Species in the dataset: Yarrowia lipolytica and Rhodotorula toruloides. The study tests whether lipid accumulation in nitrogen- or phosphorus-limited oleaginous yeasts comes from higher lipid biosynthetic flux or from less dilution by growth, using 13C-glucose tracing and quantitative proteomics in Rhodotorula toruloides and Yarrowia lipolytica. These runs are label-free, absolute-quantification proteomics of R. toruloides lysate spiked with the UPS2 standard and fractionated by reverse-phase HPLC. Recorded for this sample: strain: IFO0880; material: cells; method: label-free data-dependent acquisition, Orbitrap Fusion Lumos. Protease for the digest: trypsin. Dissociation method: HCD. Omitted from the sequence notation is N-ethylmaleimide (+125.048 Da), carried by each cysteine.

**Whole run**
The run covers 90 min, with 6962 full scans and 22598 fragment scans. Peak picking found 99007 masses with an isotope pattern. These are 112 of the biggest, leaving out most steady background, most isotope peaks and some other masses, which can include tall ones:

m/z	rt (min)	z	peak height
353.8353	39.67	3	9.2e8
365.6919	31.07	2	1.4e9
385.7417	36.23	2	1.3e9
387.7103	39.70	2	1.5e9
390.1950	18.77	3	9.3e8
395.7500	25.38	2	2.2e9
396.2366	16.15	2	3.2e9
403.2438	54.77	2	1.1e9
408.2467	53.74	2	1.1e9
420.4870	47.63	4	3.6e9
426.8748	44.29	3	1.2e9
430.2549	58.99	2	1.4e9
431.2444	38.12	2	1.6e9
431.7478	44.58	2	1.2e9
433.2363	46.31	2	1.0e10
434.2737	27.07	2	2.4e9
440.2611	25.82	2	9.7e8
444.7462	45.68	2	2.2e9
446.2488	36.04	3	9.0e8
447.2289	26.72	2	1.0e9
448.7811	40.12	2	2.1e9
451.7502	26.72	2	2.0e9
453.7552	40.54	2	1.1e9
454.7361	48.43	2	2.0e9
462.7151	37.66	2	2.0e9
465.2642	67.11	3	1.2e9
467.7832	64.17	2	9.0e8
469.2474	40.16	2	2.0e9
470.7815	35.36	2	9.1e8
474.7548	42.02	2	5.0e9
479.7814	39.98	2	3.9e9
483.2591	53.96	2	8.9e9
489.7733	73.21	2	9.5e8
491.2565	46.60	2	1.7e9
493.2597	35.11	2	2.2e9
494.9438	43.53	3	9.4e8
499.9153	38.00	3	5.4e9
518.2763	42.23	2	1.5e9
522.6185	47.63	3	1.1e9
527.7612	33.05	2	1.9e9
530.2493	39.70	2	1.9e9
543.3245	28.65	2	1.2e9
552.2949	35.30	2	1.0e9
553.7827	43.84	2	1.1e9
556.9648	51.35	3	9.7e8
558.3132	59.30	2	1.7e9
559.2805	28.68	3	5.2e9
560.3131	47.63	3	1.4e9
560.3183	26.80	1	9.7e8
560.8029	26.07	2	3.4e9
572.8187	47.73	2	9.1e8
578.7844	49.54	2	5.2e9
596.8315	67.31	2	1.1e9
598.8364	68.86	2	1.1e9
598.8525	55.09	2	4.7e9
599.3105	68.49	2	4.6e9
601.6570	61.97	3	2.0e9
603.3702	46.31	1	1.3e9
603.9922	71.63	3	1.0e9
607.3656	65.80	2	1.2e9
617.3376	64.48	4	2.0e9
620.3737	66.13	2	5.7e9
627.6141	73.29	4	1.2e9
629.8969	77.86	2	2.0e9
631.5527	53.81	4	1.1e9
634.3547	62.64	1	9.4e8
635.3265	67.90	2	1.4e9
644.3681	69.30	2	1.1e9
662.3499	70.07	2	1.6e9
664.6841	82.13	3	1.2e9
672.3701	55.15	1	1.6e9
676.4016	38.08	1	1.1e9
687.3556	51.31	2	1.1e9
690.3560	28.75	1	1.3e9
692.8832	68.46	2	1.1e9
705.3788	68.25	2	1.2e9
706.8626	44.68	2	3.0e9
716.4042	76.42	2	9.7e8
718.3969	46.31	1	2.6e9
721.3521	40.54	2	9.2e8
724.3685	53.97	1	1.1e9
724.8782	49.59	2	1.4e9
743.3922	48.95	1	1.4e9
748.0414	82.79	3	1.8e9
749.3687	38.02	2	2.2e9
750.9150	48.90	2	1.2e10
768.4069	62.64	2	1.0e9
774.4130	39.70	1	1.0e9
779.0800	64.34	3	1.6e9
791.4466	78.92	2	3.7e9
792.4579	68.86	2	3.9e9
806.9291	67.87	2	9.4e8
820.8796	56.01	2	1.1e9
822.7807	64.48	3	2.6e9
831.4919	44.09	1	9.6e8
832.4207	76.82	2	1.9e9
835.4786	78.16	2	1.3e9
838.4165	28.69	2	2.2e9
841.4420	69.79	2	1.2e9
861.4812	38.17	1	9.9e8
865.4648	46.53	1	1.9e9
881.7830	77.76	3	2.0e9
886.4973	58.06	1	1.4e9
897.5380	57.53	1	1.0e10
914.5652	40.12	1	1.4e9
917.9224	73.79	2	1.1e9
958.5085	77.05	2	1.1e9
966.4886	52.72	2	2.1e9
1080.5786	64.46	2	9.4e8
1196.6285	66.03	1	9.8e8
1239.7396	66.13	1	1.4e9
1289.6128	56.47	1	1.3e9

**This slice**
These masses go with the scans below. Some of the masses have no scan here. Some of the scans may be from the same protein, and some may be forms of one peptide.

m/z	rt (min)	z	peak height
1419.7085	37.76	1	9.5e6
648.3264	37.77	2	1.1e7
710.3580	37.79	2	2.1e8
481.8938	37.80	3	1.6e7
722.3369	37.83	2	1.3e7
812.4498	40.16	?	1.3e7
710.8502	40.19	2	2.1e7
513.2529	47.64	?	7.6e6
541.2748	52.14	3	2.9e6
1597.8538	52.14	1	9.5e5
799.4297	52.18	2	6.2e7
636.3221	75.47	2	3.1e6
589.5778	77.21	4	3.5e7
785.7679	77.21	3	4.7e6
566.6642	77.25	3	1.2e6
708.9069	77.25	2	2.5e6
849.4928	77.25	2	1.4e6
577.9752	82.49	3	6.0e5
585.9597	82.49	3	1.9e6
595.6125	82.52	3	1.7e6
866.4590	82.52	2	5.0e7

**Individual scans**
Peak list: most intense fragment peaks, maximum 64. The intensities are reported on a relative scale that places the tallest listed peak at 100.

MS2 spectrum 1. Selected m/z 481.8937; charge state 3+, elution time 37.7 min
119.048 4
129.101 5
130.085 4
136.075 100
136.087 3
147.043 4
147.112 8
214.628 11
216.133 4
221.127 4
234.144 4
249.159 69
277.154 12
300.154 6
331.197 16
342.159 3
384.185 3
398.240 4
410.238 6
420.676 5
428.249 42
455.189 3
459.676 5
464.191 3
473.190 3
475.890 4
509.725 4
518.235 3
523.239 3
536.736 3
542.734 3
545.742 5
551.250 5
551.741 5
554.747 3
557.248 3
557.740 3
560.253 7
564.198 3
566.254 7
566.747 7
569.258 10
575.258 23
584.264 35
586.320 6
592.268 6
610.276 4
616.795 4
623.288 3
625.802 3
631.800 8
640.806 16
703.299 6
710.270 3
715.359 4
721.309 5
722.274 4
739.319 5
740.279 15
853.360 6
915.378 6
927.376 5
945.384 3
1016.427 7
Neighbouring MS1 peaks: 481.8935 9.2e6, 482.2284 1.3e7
Peptide candidates:
1. YLGGNSLESAPPSK plus an aluminium ion in place of three protons (+23.958 Da), site not determined [fairly high, 90%]
Source protein: Acetyl-CoA carboxylase (FGENESH: predicted gene_1.238, A0A0K3C6V6)
Fragment annotation:
m/z 129.10: y1-H2O
m/z 130.09: y1-NH3
m/z 136.08: imm Y
m/z 147.11: y1
m/z 214.63: y4++
m/z 216.13: y2-H2O
m/z 234.14: y2
m/z 249.16: a2
m/z 277.15: b2
m/z 331.20: y3
m/z 410.24: y4-H2O
m/z 428.25: y4
m/z 475.89: prec-H2O+++
m/z 518.24: y10-H2O++
m/z 575.26: y12-H2O++
m/z 584.26: y12++
m/z 586.32: y6
m/z 592.27: b6
m/z 631.80: y13-H2O++
m/z 640.81: y13++
m/z 721.31: y7-H2O
m/z 739.32: y7
m/z 927.38: b9-H2O
m/z 945.38: b9
m/z 1016.43: b10

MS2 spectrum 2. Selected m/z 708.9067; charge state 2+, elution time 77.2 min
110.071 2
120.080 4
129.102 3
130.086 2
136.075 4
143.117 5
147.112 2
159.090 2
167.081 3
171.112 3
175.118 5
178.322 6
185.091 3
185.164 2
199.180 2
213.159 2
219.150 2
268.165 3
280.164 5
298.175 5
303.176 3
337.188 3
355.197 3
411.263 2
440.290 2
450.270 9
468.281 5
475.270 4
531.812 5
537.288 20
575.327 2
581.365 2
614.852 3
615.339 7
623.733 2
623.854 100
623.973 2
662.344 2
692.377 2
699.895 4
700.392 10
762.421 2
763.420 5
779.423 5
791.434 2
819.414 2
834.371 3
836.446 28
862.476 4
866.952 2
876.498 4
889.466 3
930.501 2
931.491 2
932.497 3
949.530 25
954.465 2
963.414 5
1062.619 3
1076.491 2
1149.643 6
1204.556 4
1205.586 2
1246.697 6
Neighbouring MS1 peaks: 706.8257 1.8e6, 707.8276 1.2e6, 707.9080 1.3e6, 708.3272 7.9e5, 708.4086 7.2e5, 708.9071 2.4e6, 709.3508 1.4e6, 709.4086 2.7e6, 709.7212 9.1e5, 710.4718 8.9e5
Peptide candidates:
1. GLPSIIGNKPHQR [high, 99%]
Source protein: Acetyl-CoA carboxylase (FGENESH: predicted gene_1.238, A0A0K3C6V6)
Fragment annotation:
m/z 110.07: imm H
m/z 143.12: a2
m/z 167.08: int. PS-H2O
m/z 171.11: b2
m/z 175.12: y1
m/z 185.09: int. PS
m/z 268.17: b3
m/z 280.16: int. LPS-H2O
m/z 298.18: int. LPS
m/z 303.18: y2
m/z 337.19: b4-H2O
m/z 355.20: b4
m/z 450.27: b5-H2O
m/z 468.28: b5
m/z 475.27: y8++
m/z 531.81: y9++
m/z 537.29: y4
m/z 575.33: y10++
m/z 581.37: b6
m/z 614.85: y11-H2O++
m/z 615.34: y11-NH3++
m/z 623.85: y11++
m/z 699.90: prec-H2O++
m/z 700.39: prec-NH3++
m/z 779.42: y6
m/z 819.41: y7-NH3
m/z 836.45: y7
m/z 932.50: y8-NH3
m/z 949.53: y8
m/z 1062.62: y9
m/z 1149.64: y10
m/z 1246.70: y11

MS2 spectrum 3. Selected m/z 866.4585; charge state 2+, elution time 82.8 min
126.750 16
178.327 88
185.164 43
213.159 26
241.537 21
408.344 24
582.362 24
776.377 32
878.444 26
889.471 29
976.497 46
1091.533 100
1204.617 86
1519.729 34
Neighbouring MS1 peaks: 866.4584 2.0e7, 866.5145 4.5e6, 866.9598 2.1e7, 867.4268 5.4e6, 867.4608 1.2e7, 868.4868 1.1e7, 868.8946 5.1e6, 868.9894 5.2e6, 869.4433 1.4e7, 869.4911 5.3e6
Peptide candidates:
1. LVTDVLDSLEVASSQR [fairly high, 90%]
Source protein: Acetyl-CoA carboxylase (FGENESH: predicted gene_1.238, A0A0K3C6V6)
Fragment annotation:
m/z 185.16: a2
m/z 213.16: b2
m/z 776.38: y7
m/z 889.47: y8
m/z 976.50: y9
m/z 1091.53: y10
m/z 1204.62: y11

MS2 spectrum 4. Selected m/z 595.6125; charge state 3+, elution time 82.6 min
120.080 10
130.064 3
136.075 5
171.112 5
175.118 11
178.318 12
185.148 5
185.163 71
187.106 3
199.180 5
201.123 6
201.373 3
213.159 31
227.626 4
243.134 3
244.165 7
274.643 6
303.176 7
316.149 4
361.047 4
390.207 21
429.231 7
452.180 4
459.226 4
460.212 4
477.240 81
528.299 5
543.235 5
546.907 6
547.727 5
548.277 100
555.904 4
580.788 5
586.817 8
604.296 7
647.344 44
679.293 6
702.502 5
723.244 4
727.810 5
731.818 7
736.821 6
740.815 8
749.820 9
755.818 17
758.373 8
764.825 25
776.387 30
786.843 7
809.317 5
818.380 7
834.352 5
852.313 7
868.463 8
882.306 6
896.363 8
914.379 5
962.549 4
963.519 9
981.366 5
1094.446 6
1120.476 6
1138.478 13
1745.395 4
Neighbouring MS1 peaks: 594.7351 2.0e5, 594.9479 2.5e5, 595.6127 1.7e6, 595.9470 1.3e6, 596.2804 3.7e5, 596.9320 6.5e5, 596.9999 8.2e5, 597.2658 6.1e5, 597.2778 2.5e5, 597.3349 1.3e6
Peptide candidates:
1. LVTDVLDSLEVASSQR + an iron(III) ion in place of three protons (+52.911 Da) (site open) [fairly high, 90%]
Source protein: Acetyl-CoA carboxylase (FGENESH: predicted gene_1.238, A0A0K3C6V6)
Fragment annotation:
m/z 171.11: int. VA
m/z 175.12: y1
m/z 185.16: a2
m/z 201.12: int. VT
m/z 213.16: b2
m/z 243.13: int. LE
m/z 274.64: y5++
m/z 303.18: y2
m/z 316.15: int. VTD
m/z 390.21: y3
m/z 429.23: b4
m/z 459.23: y4-H2O
m/z 460.21: y4-NH3
m/z 477.24: y4
m/z 528.30: b5
m/z 548.28: y5
m/z 647.34: y6
m/z 758.37: y7-H2O
m/z 776.39: y7
m/z 786.84: y14++
m/z 809.32: b7
m/z 896.36: b8
m/z 1120.48: b10-H2O
m/z 1138.48: b10

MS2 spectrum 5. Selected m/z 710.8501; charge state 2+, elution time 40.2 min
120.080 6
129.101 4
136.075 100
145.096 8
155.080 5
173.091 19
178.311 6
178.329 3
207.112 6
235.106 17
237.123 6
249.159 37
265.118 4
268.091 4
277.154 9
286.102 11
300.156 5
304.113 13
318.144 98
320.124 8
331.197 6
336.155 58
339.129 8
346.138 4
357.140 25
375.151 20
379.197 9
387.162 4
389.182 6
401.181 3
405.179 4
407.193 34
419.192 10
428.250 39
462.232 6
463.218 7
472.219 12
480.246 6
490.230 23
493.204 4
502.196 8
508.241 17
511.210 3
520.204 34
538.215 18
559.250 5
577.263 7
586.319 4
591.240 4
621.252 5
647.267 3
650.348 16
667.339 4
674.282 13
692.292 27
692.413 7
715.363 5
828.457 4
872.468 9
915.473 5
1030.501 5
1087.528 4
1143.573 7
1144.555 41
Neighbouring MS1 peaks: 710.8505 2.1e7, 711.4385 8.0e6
Against scan 1, the neutral mass is about 22.97 Da lighter. Recurring here: that scan's b2, y3, y4 and y6.
Peptide candidates:
1. YLGGN(deam)SLESAPPSK [high, 99%]
Source protein: Acetyl-CoA carboxylase (FGENESH: predicted gene_1.238, A0A0K3C6V6)
Fragment annotation:
m/z 129.10: y1-H2O
m/z 136.08: imm Y
m/z 249.16: a2
m/z 277.15: b2
m/z 331.20: y3
m/z 428.25: y4
m/z 586.32: y6
m/z 715.36: y7
m/z 828.46: y8
m/z 915.47: y9
m/z 1030.50: y10
m/z 1087.53: y11
m/z 1144.56: y12

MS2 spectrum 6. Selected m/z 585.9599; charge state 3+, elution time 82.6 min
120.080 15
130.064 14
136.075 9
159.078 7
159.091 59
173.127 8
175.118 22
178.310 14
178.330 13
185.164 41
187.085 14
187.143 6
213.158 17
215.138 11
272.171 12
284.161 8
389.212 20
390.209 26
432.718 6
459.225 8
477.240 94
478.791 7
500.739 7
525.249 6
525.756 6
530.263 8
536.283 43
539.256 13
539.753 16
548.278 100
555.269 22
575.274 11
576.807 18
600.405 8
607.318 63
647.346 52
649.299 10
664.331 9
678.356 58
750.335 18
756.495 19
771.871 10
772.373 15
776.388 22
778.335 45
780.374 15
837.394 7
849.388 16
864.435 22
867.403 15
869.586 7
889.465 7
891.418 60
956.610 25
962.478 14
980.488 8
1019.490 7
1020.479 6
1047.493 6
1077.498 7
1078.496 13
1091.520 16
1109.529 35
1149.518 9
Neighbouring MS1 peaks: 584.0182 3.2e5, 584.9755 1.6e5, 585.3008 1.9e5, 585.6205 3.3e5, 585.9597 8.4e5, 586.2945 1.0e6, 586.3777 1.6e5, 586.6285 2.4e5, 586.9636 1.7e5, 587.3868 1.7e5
Relative to scan 3, the neutral mass is about 23.96 Da heavier. Recurring here: that scan's b2, y7 and y8.
Peptide candidates:
1. LVTDVLDSLEVASSQR + an aluminium ion in place of three protons (+23.958 Da) (site open) [fairly high, 90%]
Source protein: Acetyl-CoA carboxylase (FGENESH: predicted gene_1.238, A0A0K3C6V6)
Fragment annotation:
m/z 159.08: int. AS
m/z 175.12: y1
m/z 185.16: a2
m/z 213.16: b2
m/z 390.21: y3
m/z 477.24: y4
m/z 530.26: y5-H2O
m/z 548.28: y5
m/z 647.35: y6
m/z 664.33: y12++
m/z 776.39: y7
m/z 780.37: b7
m/z 849.39: b8-H2O
m/z 867.40: b8
m/z 889.47: y8
m/z 962.48: b9-H2O
m/z 980.49: b9
m/z 1091.52: b10-H2O
m/z 1109.53: b10

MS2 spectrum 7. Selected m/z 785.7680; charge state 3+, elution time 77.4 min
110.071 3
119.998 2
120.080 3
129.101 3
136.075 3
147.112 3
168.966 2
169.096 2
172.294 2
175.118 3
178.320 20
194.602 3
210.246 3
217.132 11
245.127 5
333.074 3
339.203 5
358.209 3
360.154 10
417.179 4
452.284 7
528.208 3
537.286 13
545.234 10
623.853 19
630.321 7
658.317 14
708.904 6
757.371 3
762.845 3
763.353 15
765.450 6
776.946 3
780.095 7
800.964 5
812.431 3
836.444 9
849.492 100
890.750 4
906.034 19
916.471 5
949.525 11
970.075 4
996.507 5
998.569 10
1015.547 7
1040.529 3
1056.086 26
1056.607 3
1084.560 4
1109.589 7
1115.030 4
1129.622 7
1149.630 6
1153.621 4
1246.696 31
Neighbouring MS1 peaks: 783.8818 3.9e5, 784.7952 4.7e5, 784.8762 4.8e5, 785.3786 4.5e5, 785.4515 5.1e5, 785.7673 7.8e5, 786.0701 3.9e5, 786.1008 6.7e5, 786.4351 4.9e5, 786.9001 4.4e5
Relative to scan 2, the neutral mass is about 938.48 Da heavier. Shared peaks include scan 2's y1, y4, y7, y8, y10, y11 and y11++. Shifted by that mass: scan 2's b2 to 1109.59 (b11 here).
Peptide candidates:
1. PFDGQLPALGLPSIIGNKPHQR [high, 99%]
Source protein: Acetyl-CoA carboxylase (FGENESH: predicted gene_1.238, A0A0K3C6V6)
Fragment annotation:
m/z 110.07: imm H
m/z 120.08: imm F
m/z 169.10: int. PA
m/z 175.12: y1
m/z 217.13: a2
m/z 245.13: b2
m/z 339.20: int. QLP
m/z 360.15: b3
m/z 417.18: b4
m/z 452.28: int. PALGL
m/z 528.21: b5-NH3
m/z 537.29: y4
m/z 545.23: b5
m/z 623.85: y11++
m/z 630.32: a6
m/z 658.32: b6
m/z 708.90: y13++
m/z 765.45: y14++
m/z 780.10: prec-NH3+++
m/z 800.96: y15++
m/z 836.44: y7
m/z 849.49: y16++
m/z 906.03: y17++
m/z 949.53: y8
m/z 970.08: y18++
m/z 996.51: b10
m/z 998.57: y19++
m/z 1056.09: y20++
m/z 1109.59: b11
m/z 1129.62: y21++
m/z 1149.63: y10
m/z 1246.70: y11

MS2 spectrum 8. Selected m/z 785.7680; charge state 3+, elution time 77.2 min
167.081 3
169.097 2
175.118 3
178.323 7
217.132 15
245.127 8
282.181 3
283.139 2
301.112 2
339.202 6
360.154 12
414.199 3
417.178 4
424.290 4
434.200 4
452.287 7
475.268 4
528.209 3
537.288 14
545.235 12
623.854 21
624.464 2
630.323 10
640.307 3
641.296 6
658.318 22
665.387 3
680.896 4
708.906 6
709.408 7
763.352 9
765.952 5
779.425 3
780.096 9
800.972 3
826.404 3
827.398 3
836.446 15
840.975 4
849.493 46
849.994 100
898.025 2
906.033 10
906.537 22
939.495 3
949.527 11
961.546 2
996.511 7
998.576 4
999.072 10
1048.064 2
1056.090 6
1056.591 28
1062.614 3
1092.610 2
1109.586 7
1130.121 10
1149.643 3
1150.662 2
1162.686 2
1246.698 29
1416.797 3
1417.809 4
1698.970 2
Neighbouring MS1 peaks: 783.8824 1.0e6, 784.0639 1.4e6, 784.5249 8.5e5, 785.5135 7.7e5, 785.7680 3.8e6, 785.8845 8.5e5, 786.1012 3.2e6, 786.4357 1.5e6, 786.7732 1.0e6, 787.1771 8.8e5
The same precursor as scan 7 and at about the same time. The peaks in common include that scan's y11, y11++, y13++, y15++, y16++, y17++, y19++ and y20++.
Peptide candidates:
1. PFDGQLPALGLPSIIGNKPHQR [high, 99%]
Source protein: Acetyl-CoA carboxylase (FGENESH: predicted gene_1.238, A0A0K3C6V6)
Fragment annotation:
m/z 169.10: int. PA
m/z 175.12: y1
m/z 217.13: a2
m/z 245.13: b2
m/z 282.18: int. LPA
m/z 301.11: int. DGQ
m/z 339.20: int. QLP
m/z 360.15: b3
m/z 414.20: int. DGQL
m/z 417.18: b4
m/z 452.29: int. PALGL
m/z 475.27: y8++
m/z 528.21: b5-NH3
m/z 537.29: y4
m/z 545.24: b5
m/z 623.85: y11++
m/z 630.32: a6
m/z 640.31: b6-H2O
m/z 641.30: b6-NH3
m/z 658.32: b6
m/z 665.39: y5
m/z 708.91: y13++
m/z 709.41: y13++ isotope
m/z 779.43: y6
m/z 780.10: prec-NH3+++
m/z 800.97: y15++
m/z 826.40: b8
m/z 836.45: y7
m/z 840.98: y16-NH3++
m/z 849.49: y16++
m/z 906.03: y17++
m/z 939.50: b9
m/z 949.53: y8
m/z 961.55: y18-NH3++
m/z 996.51: b10
m/z 998.58: y19++
m/z 1056.09: y20++
m/z 1062.61: y9
m/z 1109.59: b11
m/z 1149.64: y10
m/z 1246.70: y11
m/z 1416.80: y13
m/z 1417.81: y13 isotope

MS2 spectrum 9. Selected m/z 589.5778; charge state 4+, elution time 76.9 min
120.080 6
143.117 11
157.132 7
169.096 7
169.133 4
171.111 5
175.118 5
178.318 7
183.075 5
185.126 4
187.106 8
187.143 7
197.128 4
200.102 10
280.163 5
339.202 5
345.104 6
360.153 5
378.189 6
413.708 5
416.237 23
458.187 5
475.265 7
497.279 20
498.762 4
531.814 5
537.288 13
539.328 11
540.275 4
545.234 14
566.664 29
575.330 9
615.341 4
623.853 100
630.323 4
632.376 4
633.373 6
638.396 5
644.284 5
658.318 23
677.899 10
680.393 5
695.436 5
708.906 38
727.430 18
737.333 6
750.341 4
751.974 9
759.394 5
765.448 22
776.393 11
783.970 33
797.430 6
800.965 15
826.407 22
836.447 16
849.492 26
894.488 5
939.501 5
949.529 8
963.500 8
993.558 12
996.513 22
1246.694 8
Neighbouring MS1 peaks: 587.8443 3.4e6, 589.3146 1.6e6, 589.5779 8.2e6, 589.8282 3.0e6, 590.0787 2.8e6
Same neutral mass as scan 7, at another charge and at about the same time. The peaks in common include that scan's y7, y8, y11, y11++, y13++, y14++, y15++ and y16++.
Peptide candidates:
1. PFDGQLPALGLPSIIGNKPHQR [high, 99%]
Source protein: Acetyl-CoA carboxylase (FGENESH: predicted gene_1.238, A0A0K3C6V6)
Fragment annotation:
m/z 120.08: imm F
m/z 143.12: int. LG-CO
m/z 157.13: int. AL-CO
m/z 169.10: int. PA
m/z 171.11: int. LG
m/z 175.12: y1
m/z 185.13: int. AL
m/z 339.20: int. QLP
m/z 360.15: b3
m/z 416.24: y11+++
m/z 475.27: y8++
m/z 531.81: y9++
m/z 537.29: y4
m/z 545.23: b5
m/z 566.66: y16+++
m/z 575.33: y10++
m/z 615.34: y11-NH3++
m/z 623.85: y11++
m/z 630.32: a6
m/z 658.32: b6
m/z 680.39: y12++
m/z 708.91: y13++
m/z 765.45: y14++
m/z 800.97: y15++
m/z 826.41: b8
m/z 836.45: y7
m/z 849.49: y16++
m/z 949.53: y8
m/z 996.51: b10
m/z 1246.69: y11

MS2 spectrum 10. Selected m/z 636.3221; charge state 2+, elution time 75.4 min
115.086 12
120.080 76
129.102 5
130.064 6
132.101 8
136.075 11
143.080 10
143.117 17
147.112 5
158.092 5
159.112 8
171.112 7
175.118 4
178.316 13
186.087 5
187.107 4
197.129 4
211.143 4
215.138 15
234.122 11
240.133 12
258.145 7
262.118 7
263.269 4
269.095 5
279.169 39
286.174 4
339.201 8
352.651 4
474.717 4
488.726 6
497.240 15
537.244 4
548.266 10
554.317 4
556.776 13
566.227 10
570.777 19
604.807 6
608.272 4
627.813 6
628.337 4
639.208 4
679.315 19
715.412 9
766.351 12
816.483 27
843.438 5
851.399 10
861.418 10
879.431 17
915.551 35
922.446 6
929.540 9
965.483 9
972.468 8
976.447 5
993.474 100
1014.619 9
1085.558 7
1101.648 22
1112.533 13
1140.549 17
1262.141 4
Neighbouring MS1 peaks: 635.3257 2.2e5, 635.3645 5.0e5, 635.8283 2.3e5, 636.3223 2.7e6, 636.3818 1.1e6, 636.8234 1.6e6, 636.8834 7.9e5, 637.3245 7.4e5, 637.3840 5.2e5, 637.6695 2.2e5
Peptide candidates:
1. AADGNHISLNFL [high, 99%]
Source protein: Acetyl-CoA carboxylase (FGENESH: predicted gene_1.238, A0A0K3C6V6)
Fragment annotation:
m/z 115.09: a2
m/z 120.08: imm F
m/z 132.10: y1
m/z 143.08: b2
m/z 234.12: int. NF-CO
m/z 262.12: int. NF
m/z 279.17: y2
m/z 488.73: b10-NH3++
m/z 497.24: b10++
m/z 556.78: y10-NH3++
m/z 566.23: b6
m/z 570.78: b11++
m/z 627.81: prec-NH3++
m/z 679.32: b7
m/z 766.35: b8
m/z 861.42: b9-H2O
m/z 879.43: b9
m/z 965.48: a10
m/z 976.45: b10-NH3
m/z 993.47: b10
m/z 1112.53: y10-NH3
m/z 1140.55: b11

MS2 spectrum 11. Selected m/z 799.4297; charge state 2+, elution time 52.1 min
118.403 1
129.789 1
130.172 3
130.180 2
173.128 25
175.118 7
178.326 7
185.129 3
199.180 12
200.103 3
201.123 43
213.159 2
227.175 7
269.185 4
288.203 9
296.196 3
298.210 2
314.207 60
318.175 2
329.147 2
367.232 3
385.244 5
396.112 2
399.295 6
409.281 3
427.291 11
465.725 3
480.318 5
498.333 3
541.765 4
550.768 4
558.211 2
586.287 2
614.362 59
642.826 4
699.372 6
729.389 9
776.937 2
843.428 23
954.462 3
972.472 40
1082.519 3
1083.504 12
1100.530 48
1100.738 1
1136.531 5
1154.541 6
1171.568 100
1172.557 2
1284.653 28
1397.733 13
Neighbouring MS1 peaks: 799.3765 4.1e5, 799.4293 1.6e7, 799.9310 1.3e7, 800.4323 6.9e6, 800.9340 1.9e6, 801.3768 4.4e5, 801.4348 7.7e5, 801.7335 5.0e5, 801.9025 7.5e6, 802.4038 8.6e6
Peptide candidates:
1. TVLIAQENDPTQLR [high, 99%]
Source protein: Acetyl-CoA carboxylase (FGENESH: predicted gene_1.238, A0A0K3C6V6)
Fragment annotation:
m/z 173.13: a2
m/z 175.12: y1
m/z 185.13: int. IA
m/z 199.18: int. LI-CO
m/z 200.10: int. AQ
m/z 201.12: b2
m/z 213.16: int. VL
m/z 227.18: int. LI
m/z 288.20: y2
m/z 296.20: b3-H2O
m/z 298.21: int. LIA
m/z 314.21: b3
m/z 329.15: int. AQE
m/z 399.30: a4
m/z 409.28: b4-H2O
m/z 427.29: b4
m/z 480.32: b5-H2O
m/z 498.33: b5
m/z 541.77: y9-H2O++
m/z 550.77: y9++
m/z 586.29: y10++
m/z 614.36: y5
m/z 642.83: y11++
m/z 699.37: y12++
m/z 729.39: y6
m/z 843.43: y7
m/z 954.46: y8-H2O
m/z 972.47: y8
m/z 1082.52: y9-H2O
m/z 1083.50: y9-NH3
m/z 1100.53: y9
m/z 1154.54: y10-NH3
m/z 1171.57: y10
m/z 1284.65: y11
m/z 1397.73: y12

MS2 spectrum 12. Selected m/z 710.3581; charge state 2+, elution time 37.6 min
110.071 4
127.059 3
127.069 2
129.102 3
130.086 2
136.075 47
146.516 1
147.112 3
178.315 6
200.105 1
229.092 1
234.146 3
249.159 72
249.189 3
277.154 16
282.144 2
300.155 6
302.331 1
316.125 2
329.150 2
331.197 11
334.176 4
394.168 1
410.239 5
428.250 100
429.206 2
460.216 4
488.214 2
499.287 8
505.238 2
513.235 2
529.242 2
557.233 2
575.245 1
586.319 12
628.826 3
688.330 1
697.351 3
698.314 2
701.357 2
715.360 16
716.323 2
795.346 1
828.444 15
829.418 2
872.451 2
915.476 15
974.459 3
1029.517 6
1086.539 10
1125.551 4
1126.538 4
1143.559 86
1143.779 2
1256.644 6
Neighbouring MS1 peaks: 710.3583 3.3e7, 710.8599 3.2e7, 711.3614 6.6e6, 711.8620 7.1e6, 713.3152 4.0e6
Relative to scan 5, this peptide measures about 0.98 Da lighter. Recurring here: scan 5's b2, y3, y4, y6, y7, y8 and y9. Shifted by that mass: that scan's y10 to 1029.52, y11 to 1086.54, y12 to 1143.56.
Peptide candidates:
1. YLGGNSLESAPPSK [high, 99%]
Source protein: Acetyl-CoA carboxylase (FGENESH: predicted gene_1.238, A0A0K3C6V6)
Fragment annotation:
m/z 129.10: y1-H2O
m/z 130.09: y1-NH3
m/z 136.08: imm Y
m/z 147.11: y1
m/z 229.09: int. GGN
m/z 234.15: y2
m/z 249.16: a2
m/z 277.15: b2
m/z 282.14: int. PPS
m/z 316.13: int. GGNS
m/z 331.20: y3
m/z 334.18: b3
m/z 410.24: y4-H2O
m/z 428.25: y4
m/z 488.21: b5-NH3
m/z 499.29: y5
m/z 505.24: b5
m/z 575.25: b6-NH3
m/z 586.32: y6
m/z 628.83: y13++
m/z 688.33: b7-NH3
m/z 697.35: y7-H2O
m/z 701.36: prec-H2O++
m/z 715.36: y7
m/z 828.44: y8
m/z 915.48: y9
m/z 974.46: b10-H2O
m/z 1029.52: y10
m/z 1086.54: y11
m/z 1125.55: y12-H2O
m/z 1126.54: y12-NH3
m/z 1143.56: y12
m/z 1256.64: y13

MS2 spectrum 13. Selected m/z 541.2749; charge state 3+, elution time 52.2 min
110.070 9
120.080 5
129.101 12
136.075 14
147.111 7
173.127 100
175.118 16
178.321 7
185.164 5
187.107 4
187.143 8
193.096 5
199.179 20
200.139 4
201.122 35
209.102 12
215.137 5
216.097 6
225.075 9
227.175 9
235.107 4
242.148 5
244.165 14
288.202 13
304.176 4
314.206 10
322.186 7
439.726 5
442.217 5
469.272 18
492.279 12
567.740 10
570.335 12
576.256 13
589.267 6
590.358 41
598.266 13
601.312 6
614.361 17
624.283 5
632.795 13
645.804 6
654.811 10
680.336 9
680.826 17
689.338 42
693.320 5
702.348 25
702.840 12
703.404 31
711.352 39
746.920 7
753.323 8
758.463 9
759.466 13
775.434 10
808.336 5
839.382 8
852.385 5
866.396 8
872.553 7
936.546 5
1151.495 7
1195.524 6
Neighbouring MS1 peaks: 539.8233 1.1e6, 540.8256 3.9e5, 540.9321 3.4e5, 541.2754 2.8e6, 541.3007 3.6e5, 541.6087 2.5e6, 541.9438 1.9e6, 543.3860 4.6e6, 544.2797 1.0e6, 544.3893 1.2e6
Peptide candidates:
1. TVLIAQENDPTQLR, carrying an aluminium ion in place of three protons (+23.958 Da) at an undetermined site [low, 40%]
Source protein: Acetyl-CoA carboxylase (FGENESH: predicted gene_1.238, A0A0K3C6V6), if the peptide is right
Fragment annotation:
m/z 173.13: a2
m/z 175.12: y1
m/z 201.12: b2
m/z 288.20: y2
m/z 314.21: b3
m/z 589.27: y10-H2O++
m/z 598.27: y10++
m/z 614.36: y5
m/z 645.80: y11-H2O++
m/z 654.81: y11++
m/z 702.35: y12-H2O++
m/z 702.84: y12-NH3++
m/z 711.35: y12++
m/z 1195.52: y10

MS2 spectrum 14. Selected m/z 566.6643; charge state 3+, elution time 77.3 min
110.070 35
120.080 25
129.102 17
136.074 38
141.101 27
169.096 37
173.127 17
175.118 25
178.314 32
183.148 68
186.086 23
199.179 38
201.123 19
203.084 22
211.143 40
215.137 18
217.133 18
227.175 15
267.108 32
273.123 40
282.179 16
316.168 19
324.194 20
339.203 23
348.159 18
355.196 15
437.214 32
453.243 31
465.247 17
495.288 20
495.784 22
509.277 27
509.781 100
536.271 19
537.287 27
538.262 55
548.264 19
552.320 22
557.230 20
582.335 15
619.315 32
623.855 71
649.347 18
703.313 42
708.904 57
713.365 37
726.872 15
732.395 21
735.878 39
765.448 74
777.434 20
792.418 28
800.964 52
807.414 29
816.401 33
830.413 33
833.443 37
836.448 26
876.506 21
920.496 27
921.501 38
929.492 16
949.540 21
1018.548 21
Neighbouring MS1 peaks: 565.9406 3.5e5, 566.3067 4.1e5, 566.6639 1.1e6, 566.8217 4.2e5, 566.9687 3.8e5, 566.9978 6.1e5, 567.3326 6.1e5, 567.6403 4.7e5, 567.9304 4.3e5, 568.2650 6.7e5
Compared with scan 2, the neutral mass is about 281.17 Da heavier. The two peak together, so the shorter may have broken off the longer in the ion source. Shared peaks include scan 2's y1, y4, y7, y8 and y11++.
Peptide candidates:
1. PALGLPSIIGNKPHQR [high, 99%]
Source protein: Acetyl-CoA carboxylase (FGENESH: predicted gene_1.238, A0A0K3C6V6)
Fragment annotation:
m/z 110.07: imm H
m/z 141.10: a2
m/z 169.10: b2
m/z 175.12: y1
m/z 282.18: b3
m/z 339.20: b4
m/z 355.20: int. GLPS
m/z 537.29: y4
m/z 623.86: y11++
m/z 708.90: y13++
m/z 765.45: y14++
m/z 800.96: y15++
m/z 836.45: y7
m/z 949.54: y8

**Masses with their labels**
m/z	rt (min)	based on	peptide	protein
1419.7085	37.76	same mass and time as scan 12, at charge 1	YLGGNSLESAPPSK	Acetyl-CoA carboxylase (A0A0K3C6V6)
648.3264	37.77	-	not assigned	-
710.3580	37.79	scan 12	YLGGNSLESAPPSK	Acetyl-CoA carboxylase (A0A0K3C6V6)
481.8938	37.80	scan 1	YLGGNSLESAPPSK plus an aluminium ion in place of three protons (+23.958 Da), site not determined	Acetyl-CoA carboxylase (A0A0K3C6V6)
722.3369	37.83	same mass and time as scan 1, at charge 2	YLGGNSLESAPPSK plus an aluminium ion in place of three protons (+23.958 Da), site not determined	Acetyl-CoA carboxylase (A0A0K3C6V6)
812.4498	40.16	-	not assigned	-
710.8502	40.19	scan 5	YLGGN(deam)SLESAPPSK	Acetyl-CoA carboxylase (A0A0K3C6V6)
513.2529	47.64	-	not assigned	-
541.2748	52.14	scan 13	TVLIAQENDPTQLR with an aluminium ion in place of three protons (+23.958 Da); the site is not settled (only a guess)	Acetyl-CoA carboxylase (A0A0K3C6V6), if the peptide is right
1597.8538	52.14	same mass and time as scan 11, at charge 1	TVLIAQENDPTQLR	Acetyl-CoA carboxylase (A0A0K3C6V6)
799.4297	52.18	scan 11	TVLIAQENDPTQLR	Acetyl-CoA carboxylase (A0A0K3C6V6)
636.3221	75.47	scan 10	AADGNHISLNFL	Acetyl-CoA carboxylase (A0A0K3C6V6)
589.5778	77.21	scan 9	PFDGQLPALGLPSIIGNKPHQR	Acetyl-CoA carboxylase (A0A0K3C6V6)
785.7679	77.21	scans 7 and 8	PFDGQLPALGLPSIIGNKPHQR	Acetyl-CoA carboxylase (A0A0K3C6V6)
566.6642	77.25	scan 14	PALGLPSIIGNKPHQR	Acetyl-CoA carboxylase (A0A0K3C6V6)
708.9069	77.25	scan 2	GLPSIIGNKPHQR	Acetyl-CoA carboxylase (A0A0K3C6V6)
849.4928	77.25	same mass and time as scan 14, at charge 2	PALGLPSIIGNKPHQR	Acetyl-CoA carboxylase (A0A0K3C6V6)
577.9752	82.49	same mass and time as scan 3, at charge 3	LVTDVLDSLEVASSQR	Acetyl-CoA carboxylase (A0A0K3C6V6)
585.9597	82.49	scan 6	LVTDVLDSLEVASSQR and an aluminium ion in place of three protons (+23.958 Da), position not fixed by the fragments	Acetyl-CoA carboxylase (A0A0K3C6V6)
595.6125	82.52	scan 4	LVTDVLDSLEVASSQR, carrying an iron(III) ion in place of three protons (+52.911 Da) at an undetermined site	Acetyl-CoA carboxylase (A0A0K3C6V6)
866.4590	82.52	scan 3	LVTDVLDSLEVASSQR	Acetyl-CoA carboxylase (A0A0K3C6V6)

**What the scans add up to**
- Scans 1, 2, 3, 4, 5, 6, 7, 8, 9, 10, 11, 12 and 14: 7 peptides of Acetyl-CoA carboxylase (FGENESH: predicted gene_1.238, A0A0K3C6V6). These scans cover residues 33-46, 691-704, 780-801, 1366-1381 and 1383-1394 of its 2233 residues. Scan 13 may belong here too.